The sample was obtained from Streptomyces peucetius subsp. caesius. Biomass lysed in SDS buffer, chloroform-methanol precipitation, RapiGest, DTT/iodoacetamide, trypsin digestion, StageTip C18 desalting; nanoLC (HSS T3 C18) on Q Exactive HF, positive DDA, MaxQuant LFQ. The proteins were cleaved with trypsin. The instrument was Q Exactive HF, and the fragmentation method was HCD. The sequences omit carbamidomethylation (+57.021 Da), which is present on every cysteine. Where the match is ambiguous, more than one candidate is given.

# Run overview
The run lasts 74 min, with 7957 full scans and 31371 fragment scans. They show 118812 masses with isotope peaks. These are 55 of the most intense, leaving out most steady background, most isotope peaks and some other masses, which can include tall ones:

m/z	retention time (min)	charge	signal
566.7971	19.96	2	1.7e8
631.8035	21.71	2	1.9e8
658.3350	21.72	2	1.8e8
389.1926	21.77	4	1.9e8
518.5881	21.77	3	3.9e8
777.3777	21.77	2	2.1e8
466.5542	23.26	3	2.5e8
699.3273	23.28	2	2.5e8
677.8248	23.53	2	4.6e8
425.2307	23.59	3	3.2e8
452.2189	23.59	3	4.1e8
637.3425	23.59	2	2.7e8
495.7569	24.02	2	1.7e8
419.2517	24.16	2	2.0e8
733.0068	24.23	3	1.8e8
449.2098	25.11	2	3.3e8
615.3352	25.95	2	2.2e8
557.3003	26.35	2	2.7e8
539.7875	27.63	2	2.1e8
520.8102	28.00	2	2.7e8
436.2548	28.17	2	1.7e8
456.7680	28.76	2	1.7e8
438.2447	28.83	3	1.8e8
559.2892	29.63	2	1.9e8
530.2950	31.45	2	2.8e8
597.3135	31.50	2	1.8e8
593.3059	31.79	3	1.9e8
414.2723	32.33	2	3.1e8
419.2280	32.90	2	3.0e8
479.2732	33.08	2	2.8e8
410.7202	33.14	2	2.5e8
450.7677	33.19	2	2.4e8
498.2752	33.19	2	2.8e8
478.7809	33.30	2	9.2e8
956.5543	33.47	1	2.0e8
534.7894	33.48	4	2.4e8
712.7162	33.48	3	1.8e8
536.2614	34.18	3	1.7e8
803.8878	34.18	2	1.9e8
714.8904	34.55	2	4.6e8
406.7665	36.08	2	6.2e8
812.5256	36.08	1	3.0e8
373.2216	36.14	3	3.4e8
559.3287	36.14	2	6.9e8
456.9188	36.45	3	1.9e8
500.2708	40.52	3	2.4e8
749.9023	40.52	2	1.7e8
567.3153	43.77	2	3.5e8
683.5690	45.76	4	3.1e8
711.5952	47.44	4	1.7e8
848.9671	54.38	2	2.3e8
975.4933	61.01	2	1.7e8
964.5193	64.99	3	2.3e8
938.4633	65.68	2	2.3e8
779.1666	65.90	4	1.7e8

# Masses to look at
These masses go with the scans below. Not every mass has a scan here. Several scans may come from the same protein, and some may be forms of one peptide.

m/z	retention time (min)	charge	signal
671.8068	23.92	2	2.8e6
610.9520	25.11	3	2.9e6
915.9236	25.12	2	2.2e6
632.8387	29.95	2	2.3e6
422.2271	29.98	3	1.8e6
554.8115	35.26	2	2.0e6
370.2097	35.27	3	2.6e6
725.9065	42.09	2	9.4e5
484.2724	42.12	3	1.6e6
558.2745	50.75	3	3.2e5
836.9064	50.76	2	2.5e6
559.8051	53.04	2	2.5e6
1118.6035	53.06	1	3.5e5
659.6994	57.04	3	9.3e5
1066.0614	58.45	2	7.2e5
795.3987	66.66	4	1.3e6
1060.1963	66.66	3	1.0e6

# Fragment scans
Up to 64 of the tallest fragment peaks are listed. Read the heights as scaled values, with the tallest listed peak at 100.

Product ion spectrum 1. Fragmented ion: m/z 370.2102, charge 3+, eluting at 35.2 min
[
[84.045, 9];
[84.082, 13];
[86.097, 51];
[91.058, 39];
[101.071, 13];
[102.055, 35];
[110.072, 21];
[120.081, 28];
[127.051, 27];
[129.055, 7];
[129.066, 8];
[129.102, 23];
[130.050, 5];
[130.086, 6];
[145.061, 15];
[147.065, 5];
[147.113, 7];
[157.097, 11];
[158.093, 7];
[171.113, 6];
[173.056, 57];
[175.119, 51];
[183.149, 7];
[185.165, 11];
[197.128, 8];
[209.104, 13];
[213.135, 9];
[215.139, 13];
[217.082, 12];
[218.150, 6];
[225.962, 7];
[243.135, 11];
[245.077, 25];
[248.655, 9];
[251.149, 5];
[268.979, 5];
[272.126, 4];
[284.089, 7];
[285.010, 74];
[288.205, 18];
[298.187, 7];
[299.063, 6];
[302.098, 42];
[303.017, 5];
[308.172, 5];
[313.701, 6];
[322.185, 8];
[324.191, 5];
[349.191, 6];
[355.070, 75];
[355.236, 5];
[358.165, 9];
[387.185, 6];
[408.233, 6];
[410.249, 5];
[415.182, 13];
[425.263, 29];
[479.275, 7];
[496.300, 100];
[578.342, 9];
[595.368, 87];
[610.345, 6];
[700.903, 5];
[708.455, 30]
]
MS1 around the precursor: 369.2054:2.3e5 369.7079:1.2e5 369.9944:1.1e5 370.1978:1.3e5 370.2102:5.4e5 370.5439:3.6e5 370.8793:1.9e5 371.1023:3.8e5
Best candidate: VGDELVAHLR (prob. 99%)
From: Alanine racemase (OGH68_18520, A0ABY6IC14)
Peak annotations: 175.12 y1 | 288.21 y2 | 425.26 y3 | 213.14 y3++ | 496.30 y4 | 248.66 y4++ | 595.37 y5 | 298.19 y5++ | 708.46 y6 | 157.10 b2 | 272.13 b3 | 158.09 y1-NH3 | 408.23 y3-NH3 | 479.28 y4-NH3 | 578.34 y5-NH3 | 410.25 y7-H2O++ | 129.10 a2 | 145.06 int GD-CO | 171.11 int VA | 173.06 int GD | 209.10 int AH | 215.14 int EL-CO | 217.08 int DE-CO | 243.14 int EL | 245.08 int DE | 251.15 int HL | 284.09 int GDE-H2O | 302.10 int GDE | 308.17 int VAH | 322.19 int AHL | 358.17 int DEL | 415.18 int GDEL | 84.05 imm. E-H2O | 86.10 imm. L/I | 102.06 imm. E | 110.07 imm. H

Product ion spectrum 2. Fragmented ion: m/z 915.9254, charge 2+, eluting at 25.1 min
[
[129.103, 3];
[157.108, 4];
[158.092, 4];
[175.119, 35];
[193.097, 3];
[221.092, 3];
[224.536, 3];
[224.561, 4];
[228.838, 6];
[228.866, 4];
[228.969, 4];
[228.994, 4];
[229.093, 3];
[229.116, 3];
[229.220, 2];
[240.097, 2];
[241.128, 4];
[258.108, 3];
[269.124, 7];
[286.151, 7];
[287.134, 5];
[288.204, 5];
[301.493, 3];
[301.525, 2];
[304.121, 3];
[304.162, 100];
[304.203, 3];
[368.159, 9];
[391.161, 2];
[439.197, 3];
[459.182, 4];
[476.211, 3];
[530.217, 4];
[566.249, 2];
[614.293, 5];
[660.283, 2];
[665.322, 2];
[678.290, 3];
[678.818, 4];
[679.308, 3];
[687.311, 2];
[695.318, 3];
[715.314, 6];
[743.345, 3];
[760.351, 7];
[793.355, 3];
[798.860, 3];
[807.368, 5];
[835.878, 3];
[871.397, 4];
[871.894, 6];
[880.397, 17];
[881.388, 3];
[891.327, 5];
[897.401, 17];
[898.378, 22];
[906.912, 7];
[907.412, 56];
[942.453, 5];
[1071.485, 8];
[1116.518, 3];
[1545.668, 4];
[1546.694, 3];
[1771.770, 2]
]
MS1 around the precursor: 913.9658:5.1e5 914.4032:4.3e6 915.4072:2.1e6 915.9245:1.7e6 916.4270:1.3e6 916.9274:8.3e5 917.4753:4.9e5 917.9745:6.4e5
Best candidate: REWNEQVEREQEGAA (prob. 99%)
Peak annotations: 760.35 y7 | 1116.52 y10 | 286.15 b2 | 715.31 b5 | 1071.49 b8 | 614.29 b9++ | 678.82 b10++ | 807.37 b12++ | 835.88 b13++ | 871.40 b14++ | 269.12 b2-NH3 | 798.86 b12-NH3++ | 906.91 precursor-H2O++ | 907.41 precursor-NH3++ | 240.10 int EGA-H2O | 258.11 int EGA | 871.89 b14++ M+1

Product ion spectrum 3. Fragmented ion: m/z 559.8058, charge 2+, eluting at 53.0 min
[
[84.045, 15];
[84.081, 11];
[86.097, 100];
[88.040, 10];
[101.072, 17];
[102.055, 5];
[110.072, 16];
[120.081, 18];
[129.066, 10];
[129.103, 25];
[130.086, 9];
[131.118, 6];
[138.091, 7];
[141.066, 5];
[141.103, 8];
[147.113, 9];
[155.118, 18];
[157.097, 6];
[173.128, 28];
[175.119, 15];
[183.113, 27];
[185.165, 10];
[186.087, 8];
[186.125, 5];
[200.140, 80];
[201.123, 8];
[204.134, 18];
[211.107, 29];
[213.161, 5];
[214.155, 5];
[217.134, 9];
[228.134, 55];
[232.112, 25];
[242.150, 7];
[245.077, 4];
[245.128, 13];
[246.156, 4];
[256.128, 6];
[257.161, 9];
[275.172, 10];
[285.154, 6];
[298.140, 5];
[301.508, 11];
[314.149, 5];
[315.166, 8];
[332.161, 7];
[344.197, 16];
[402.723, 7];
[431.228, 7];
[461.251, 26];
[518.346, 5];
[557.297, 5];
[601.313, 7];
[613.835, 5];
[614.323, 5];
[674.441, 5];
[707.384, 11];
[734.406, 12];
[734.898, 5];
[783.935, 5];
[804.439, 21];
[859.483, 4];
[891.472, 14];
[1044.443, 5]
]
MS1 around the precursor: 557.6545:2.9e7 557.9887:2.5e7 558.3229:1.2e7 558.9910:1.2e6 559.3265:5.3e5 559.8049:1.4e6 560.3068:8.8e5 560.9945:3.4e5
Best candidate: NLSPFVWAGK (prob. 99%)
From: Alanine racemase (OGH68_18520, A0ABY6IC14)
Peak annotations: 147.11 y1 | 204.13 y2 | 275.17 y3 | 461.25 y4 | 707.38 y6 | 804.44 y7 | 402.72 y7++ | 891.47 y8 | 228.13 b2 | 315.17 b3 | 129.10 y1-H2O | 130.09 y1-NH3 | 186.13 y2-H2O | 257.16 y3-H2O | 211.11 b2-NH3 | 298.14 b3-NH3 | 200.14 a2 | 101.07 int AG-CO | 129.07 int AG | 173.13 int LS-CO | 183.11 int LS-H2O | 201.12 int LS | 217.13 int PF-CO | 245.13 int PF | 314.15 int SPF-H2O | 332.16 int SPF | 344.20 int PFV | 431.23 int SPFV | 601.31 int PFVWA | 84.08 imm. K-NH3 | 86.10 imm. L/I | 120.08 imm. F

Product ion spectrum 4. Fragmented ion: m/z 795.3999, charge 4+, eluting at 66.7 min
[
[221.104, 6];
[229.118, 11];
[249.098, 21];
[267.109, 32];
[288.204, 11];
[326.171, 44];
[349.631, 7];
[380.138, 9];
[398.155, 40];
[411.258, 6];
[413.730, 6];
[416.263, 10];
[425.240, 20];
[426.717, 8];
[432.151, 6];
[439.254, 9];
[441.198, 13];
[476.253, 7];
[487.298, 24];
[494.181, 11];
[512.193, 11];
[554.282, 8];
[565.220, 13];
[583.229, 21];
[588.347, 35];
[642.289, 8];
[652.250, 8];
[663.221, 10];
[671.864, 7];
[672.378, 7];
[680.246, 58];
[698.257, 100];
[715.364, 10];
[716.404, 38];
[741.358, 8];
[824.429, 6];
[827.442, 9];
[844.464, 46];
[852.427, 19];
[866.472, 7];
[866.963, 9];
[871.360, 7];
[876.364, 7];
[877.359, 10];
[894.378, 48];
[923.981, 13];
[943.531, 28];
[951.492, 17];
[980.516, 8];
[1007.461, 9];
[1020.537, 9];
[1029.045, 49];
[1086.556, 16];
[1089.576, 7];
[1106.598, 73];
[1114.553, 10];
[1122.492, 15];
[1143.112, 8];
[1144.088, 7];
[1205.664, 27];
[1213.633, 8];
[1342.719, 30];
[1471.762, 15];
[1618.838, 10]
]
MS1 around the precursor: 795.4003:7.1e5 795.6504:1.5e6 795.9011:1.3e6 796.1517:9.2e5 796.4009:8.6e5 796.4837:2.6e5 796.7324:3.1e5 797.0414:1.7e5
Best candidate: EHMNADPVLDPLDLFEHVYVQQTAQLR (prob. 99%)
Peak annotations: 288.20 y2 | 416.26 y3 | 487.30 y4 | 588.35 y5 | 716.40 y6 | 844.46 y7 | 943.53 y8 | 1106.60 y9 | 1205.66 y10 | 1342.72 y11 | 671.86 y11++ | 1471.76 y12 | 1618.84 y13 | 866.47 y14++ | 923.98 y15++ | 980.52 y16++ | 1029.05 y17++ | 1086.56 y18++ | 1143.11 y19++ | 267.11 b2 | 398.16 b3 | 512.19 b4 | 583.23 b5 | 698.26 b6 | 349.63 b6++ | 894.38 b8 | 1007.46 b9 | 1122.49 b10 | 827.44 y7-NH3 | 413.73 y7-H2O++ | 1089.58 y9-NH3 | 1020.54 y17-NH3++ | 249.10 b2-H2O | 380.14 b3-H2O | 494.18 b4-H2O | 565.22 b5-H2O | 680.25 b6-H2O | 876.36 b8-H2O | 877.36 b8-NH3 | 229.12 int LD | 326.17 int LDP | 425.24 int DPVL | 439.25 int LDPL | 441.20 int DPLD | 715.36 int PLDLFE

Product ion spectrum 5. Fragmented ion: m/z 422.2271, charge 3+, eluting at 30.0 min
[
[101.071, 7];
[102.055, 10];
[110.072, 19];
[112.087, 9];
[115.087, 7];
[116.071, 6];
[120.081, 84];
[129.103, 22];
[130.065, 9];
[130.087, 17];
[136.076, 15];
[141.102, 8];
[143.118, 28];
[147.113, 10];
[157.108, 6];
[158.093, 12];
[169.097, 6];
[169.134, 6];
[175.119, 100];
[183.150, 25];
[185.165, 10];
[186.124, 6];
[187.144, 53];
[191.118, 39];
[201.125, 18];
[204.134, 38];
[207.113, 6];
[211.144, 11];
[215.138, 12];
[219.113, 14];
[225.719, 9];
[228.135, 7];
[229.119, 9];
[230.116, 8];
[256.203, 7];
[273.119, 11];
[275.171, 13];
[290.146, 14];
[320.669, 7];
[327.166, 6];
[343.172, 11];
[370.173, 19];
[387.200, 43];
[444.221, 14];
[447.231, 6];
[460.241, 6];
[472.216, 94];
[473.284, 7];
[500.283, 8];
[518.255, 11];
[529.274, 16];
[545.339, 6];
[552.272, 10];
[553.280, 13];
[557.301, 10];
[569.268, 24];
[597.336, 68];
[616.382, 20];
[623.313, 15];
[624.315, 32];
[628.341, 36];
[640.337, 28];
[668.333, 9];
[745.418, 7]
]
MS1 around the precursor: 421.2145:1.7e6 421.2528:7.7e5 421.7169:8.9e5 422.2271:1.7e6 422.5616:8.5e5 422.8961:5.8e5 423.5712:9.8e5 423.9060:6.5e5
Best candidate: RGEEPVPLPDR (prob. 99%)
From: Alanine racemase (OGH68_18520, A0ABY6IC14)
Peak annotations: 175.12 y1 | 290.15 y2 | 387.20 y3 | 500.28 y4 | 597.34 y5 | 343.17 b3 | 472.22 b4 | 569.27 b5 | 668.33 b6 | 157.11 y1-H2O | 158.09 y1-NH3 | 273.12 y2-NH3 | 370.17 y3-NH3 | 444.22 a4 | 640.34 a6 | 102.06 imm. E | 112.09 imm. R-NH3

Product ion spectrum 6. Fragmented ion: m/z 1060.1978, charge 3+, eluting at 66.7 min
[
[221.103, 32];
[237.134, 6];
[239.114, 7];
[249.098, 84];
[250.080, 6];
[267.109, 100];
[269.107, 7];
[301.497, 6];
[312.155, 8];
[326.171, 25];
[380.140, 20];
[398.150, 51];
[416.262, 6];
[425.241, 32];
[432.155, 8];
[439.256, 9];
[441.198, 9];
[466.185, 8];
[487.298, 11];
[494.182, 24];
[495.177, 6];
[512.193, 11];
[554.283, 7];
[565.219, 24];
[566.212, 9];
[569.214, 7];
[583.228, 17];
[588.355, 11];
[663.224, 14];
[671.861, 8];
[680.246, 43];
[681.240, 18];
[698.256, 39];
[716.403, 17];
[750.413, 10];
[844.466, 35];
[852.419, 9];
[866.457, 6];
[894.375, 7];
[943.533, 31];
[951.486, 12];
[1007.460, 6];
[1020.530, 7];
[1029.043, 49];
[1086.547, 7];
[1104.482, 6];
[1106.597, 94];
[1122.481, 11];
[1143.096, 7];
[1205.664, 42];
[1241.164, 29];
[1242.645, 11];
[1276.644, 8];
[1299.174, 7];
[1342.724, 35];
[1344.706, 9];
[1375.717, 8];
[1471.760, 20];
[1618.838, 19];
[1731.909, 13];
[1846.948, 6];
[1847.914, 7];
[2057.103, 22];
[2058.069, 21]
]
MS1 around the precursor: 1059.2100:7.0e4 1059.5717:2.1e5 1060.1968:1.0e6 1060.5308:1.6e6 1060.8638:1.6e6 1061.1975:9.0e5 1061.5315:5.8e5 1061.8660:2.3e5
The same neutral mass as scan 4, in a different charge state and at about the same time. Recurring here: scan 4's y11, y11++, y12, y13, y14++, y17++, y18++ and y19++.
Best candidate: EHMNADPVLDPLDLFEHVYVQQTAQLR (prob. 99%)
Peak annotations: 416.26 y3 | 487.30 y4 | 588.36 y5 | 716.40 y6 | 844.47 y7 | 943.53 y8 | 1106.60 y9 | 1205.66 y10 | 1342.72 y11 | 671.86 y11++ | 1471.76 y12 | 1618.84 y13 | 1731.91 y14 | 866.46 y14++ | 1846.95 y15 | 2057.10 y17 | 1029.04 y17++ | 1086.55 y18++ | 1143.10 y19++ | 1241.16 y21++ | 267.11 b2 | 398.15 b3 | 512.19 b4 | 583.23 b5 | 698.26 b6 | 894.38 b8 | 1007.46 b9 | 1122.48 b10 | 1020.53 y17-NH3++ | 249.10 b2-H2O | 380.14 b3-H2O | 494.18 b4-H2O | 565.22 b5-H2O | 566.21 b5-NH3 | 680.25 b6-H2O | 681.24 b6-NH3 | 1104.48 b10-H2O | 239.11 a2 | 237.13 int HV | 269.11 int HM | 312.16 int DPV | 326.17 int LDP | 425.24 int DPVL | 432.16 int MNAD | 439.26 int LDPL | 441.20 int DPLD

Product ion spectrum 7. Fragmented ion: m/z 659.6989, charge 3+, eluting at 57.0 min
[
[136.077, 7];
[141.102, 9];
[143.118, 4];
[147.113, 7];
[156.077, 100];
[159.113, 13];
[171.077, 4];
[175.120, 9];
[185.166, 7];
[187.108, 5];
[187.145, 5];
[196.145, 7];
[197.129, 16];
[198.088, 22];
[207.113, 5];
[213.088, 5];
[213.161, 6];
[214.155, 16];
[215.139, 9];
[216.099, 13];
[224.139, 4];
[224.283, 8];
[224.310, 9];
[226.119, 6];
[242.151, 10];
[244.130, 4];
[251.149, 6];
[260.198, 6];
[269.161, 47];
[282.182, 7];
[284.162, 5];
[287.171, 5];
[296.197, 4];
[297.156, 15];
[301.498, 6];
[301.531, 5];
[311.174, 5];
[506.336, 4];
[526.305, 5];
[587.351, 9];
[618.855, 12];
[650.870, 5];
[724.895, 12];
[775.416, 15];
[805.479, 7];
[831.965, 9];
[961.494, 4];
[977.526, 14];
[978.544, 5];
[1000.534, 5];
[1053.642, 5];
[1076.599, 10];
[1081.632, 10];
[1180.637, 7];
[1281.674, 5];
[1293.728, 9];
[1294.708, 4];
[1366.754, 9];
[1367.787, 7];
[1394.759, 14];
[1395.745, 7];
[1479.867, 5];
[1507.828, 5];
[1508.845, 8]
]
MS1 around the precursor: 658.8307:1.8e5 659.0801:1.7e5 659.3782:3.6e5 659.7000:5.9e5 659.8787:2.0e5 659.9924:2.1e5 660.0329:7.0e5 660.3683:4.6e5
Best candidate: AGSVLTPDLRAELQGSLLH (prob. 90%)
From: a variant or close relative of Roadblock/LC7 domain-containing protein (OGH68_26220, A0ABY6IIF8)
Peak annotations: 156.08 y1 | 269.16 y2 | 526.31 y5 | 618.86 y11++ | 724.90 y13++ | 775.42 y14++ | 831.97 y15++ | 216.10 b3 | 251.15 y2-H2O | 198.09 b3-H2O | 297.16 b4-H2O | 226.12 int GSV-H2O | 244.13 int GSV
Likely also present: QLVGDGELFVLK (2+), giving 147.11 y1 | 242.15 b2 | 260.20 y2 | 506.34 y4 | 805.48 y7 | 977.53 y9 | 1076.60 y10

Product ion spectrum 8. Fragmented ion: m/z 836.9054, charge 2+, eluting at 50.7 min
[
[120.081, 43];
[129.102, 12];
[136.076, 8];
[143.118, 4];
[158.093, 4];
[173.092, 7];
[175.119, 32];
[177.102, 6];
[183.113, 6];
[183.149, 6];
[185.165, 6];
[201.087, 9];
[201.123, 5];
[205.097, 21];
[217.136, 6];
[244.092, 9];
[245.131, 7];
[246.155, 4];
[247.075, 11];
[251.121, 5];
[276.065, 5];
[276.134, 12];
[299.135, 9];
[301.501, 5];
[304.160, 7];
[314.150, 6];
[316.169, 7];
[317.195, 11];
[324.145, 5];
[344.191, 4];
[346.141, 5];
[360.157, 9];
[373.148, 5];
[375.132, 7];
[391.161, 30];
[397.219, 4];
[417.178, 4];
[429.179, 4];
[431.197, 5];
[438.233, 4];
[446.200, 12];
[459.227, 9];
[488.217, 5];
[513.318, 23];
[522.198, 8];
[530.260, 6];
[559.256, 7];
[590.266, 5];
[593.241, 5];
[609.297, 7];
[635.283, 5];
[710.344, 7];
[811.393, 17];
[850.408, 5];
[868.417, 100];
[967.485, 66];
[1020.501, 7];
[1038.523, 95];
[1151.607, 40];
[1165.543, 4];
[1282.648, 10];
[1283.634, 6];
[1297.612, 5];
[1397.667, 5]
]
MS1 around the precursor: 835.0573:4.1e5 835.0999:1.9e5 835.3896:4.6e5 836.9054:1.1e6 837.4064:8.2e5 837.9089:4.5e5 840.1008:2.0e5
Best candidate: FGADMLAVGTTYEAAR (prob. 99%)
From: Alanine racemase (OGH68_18520, A0ABY6IC14)
Peak annotations: 175.12 y1 | 246.16 y2 | 317.20 y3 | 609.30 y5 | 710.34 y6 | 811.39 y7 | 868.42 y8 | 967.49 y9 | 1038.52 y10 | 1151.61 y11 | 1282.65 y12 | 1397.67 y13 | 205.10 b2 | 276.13 b3 | 391.16 b4 | 522.20 b5 | 635.28 b6 | 158.09 y1-NH3 | 850.41 y8-H2O | 1020.50 y10-H2O | 373.15 b4-H2O | 177.10 a2 | 173.09 int EA-CO | 201.09 int EA | 217.14 int ML-CO | 244.09 int GAD | 245.13 int ML | 247.08 int DM | 316.17 int MLA | 360.16 int DML | 375.13 int GADM | 431.20 int ADML | 120.08 imm. F | 136.08 imm. Y

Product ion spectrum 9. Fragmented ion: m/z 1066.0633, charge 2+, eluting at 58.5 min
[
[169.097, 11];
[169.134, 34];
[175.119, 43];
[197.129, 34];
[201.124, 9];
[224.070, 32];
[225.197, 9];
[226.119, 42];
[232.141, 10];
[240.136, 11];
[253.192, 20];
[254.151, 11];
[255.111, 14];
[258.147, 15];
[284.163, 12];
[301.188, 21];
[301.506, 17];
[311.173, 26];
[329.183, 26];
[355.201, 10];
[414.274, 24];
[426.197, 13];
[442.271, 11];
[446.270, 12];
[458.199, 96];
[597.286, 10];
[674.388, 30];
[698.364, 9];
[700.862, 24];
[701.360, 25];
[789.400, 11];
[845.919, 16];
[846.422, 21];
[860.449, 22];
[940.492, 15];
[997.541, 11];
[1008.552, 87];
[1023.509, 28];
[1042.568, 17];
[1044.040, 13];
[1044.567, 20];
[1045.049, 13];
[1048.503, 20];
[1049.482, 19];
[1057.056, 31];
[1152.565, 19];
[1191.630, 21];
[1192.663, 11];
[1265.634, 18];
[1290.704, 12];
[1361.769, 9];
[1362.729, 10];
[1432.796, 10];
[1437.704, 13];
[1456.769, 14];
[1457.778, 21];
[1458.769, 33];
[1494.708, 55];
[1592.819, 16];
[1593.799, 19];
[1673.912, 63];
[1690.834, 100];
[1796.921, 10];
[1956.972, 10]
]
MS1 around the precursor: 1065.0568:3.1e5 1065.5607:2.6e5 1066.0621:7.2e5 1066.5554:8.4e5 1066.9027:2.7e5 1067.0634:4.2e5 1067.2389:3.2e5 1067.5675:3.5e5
Best candidate: DRADQLAAVASGLTSLTAGASR (prob. 90%)
From: Roadblock/LC7 domain-containing protein (OGH68_26220, A0ABY6IIF8)
Peak annotations: 175.12 y1 | 1191.63 y13 | 1290.70 y14 | 1432.80 y16 | 1673.91 y18 | 1008.55 y21++ | 458.20 b4 | 940.49 b9 | 1956.97 b21 | 846.42 y9-NH3 | 255.11 b2-NH3 | 1057.06 precursor-H2O++ | 240.14 int VAS-H2O | 258.15 int VAS | 329.18 int AVAS

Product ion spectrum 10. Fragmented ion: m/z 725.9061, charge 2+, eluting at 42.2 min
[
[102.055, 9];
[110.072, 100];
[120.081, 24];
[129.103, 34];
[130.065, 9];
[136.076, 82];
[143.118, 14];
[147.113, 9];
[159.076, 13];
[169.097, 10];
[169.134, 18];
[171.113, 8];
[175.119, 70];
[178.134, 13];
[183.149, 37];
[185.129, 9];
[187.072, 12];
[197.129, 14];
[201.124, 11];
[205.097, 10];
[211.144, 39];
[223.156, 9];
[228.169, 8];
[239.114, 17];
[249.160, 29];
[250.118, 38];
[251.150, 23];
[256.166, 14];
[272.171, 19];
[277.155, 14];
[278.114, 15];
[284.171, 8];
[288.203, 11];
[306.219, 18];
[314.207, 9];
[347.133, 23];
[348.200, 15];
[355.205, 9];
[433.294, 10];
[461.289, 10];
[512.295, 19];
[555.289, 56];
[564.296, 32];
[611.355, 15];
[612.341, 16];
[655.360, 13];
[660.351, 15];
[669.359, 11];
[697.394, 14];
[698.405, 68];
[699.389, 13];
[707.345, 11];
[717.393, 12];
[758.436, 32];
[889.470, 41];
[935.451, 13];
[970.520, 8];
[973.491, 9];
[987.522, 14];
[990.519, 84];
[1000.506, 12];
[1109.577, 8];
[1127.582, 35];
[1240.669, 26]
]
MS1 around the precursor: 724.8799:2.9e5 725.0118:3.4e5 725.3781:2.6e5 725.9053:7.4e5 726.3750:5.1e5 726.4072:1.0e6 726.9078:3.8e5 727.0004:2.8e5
Best candidate: LPLHTMFVSHLR (prob. 99%)
From: Alanine racemase (OGH68_18520, A0ABY6IC14)
Peak annotations: 175.12 y1 | 288.20 y2 | 512.30 y4 | 611.36 y5 | 758.44 y6 | 889.47 y7 | 990.52 y8 | 1127.58 y9 | 564.30 y9++ | 1240.67 y10 | 669.36 y11++ | 211.14 b2 | 461.29 b4 | 973.49 y8-NH3 | 1109.58 y9-H2O | 555.29 y9-H2O++ | 660.35 y11-H2O++ | 306.22 b3-H2O | 183.15 a2 | 433.29 a4 | 717.39 precursor-NH3++ | 223.16 int LH-CO | 239.11 int HT | 251.15 int LH | 110.07 imm. H | 120.08 imm. F

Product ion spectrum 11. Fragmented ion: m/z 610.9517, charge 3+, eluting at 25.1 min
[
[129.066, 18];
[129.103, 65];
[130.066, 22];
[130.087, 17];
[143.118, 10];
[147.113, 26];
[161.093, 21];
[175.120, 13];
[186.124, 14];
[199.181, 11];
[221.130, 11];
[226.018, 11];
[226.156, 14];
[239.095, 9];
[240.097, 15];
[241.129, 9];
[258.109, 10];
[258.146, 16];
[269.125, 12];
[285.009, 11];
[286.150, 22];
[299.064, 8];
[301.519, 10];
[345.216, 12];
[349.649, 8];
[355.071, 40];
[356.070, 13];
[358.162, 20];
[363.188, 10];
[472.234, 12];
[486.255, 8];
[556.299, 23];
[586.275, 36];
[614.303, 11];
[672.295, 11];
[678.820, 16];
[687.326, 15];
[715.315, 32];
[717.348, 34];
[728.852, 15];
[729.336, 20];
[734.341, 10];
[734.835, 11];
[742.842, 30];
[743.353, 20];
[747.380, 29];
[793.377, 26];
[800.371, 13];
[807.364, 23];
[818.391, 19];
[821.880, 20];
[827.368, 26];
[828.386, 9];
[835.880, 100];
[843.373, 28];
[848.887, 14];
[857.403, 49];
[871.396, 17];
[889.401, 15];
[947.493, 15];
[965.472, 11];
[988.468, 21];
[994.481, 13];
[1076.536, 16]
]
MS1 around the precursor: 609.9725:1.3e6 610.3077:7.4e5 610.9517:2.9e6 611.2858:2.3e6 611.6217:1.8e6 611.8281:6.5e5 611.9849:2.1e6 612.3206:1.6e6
Same neutral mass as scan 2, in a different charge state and at about the same time. The peaks in common include scan 2's b2, b5, b9++, b10++, b12++, b13++ and b14++.
Best candidate: REWNEQVEREQEGAA (prob. 99%)
Peak annotations: 161.09 y2 | 889.40 y8 | 988.47 y9 | 286.15 b2 | 472.23 b3 | 586.28 b4 | 715.32 b5 | 358.16 b5++ | 843.37 b6 | 614.30 b9++ | 678.82 b10++ | 742.84 b11++ | 807.36 b12++ | 835.88 b13++ | 871.40 b14++ | 269.13 b2-NH3 | 349.65 b5-NH3++ | 734.34 b11-NH3++ | 827.37 b13-NH3++ | 687.33 a5 | 240.10 int EGA-H2O | 258.11 int EGA
Likely also present: LRAQYDISEK (2+), giving 147.11 y1 | 363.19 y3 | 747.38 b6 | 947.49 b8 | 1076.54 b9

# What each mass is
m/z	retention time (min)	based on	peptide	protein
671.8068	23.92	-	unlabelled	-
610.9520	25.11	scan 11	REWNEQVEREQEGAA	-
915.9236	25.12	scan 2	REWNEQVEREQEGAA	-
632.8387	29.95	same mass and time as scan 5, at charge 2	RGEEPVPLPDR	Alanine racemase (A0ABY6IC14)
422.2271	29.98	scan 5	RGEEPVPLPDR	Alanine racemase (A0ABY6IC14)
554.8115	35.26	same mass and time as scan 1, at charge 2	VGDELVAHLR	Alanine racemase (A0ABY6IC14)
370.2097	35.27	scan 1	VGDELVAHLR	Alanine racemase (A0ABY6IC14)
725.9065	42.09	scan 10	LPLHTMFVSHLR	Alanine racemase (A0ABY6IC14)
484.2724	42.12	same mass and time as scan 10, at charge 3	LPLHTMFVSHLR	Alanine racemase (A0ABY6IC14)
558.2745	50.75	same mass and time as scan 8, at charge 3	FGADMLAVGTTYEAAR	Alanine racemase (A0ABY6IC14)
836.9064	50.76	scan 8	FGADMLAVGTTYEAAR	Alanine racemase (A0ABY6IC14)
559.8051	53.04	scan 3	NLSPFVWAGK	Alanine racemase (A0ABY6IC14)
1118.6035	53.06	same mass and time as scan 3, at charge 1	NLSPFVWAGK	Alanine racemase (A0ABY6IC14)
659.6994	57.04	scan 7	AGSVLTPDLRAELQGSLLH	a variant or close relative of Roadblock/LC7 domain-containing protein (A0ABY6IIF8)
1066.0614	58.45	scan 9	DRADQLAAVASGLTSLTAGASR	Roadblock/LC7 domain-containing protein (A0ABY6IIF8)
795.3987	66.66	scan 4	EHMNADPVLDPLDLFEHVYVQQTAQLR	-
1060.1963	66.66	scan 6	EHMNADPVLDPLDLFEHVYVQQTAQLR	-

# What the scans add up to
- Scans 1, 3, 5, 8 and 10: 5 peptides of Alanine racemase (OGH68_18520, A0ABY6IC14). These scans cover residues 49-64, 81-91, 173-184, 287-296 and 322-331 of its 343 residues.
- Scans 7 and 9: 2 peptides of Roadblock/LC7 domain-containing protein (OGH68_26220, A0ABY6IIF8) or of its close relatives.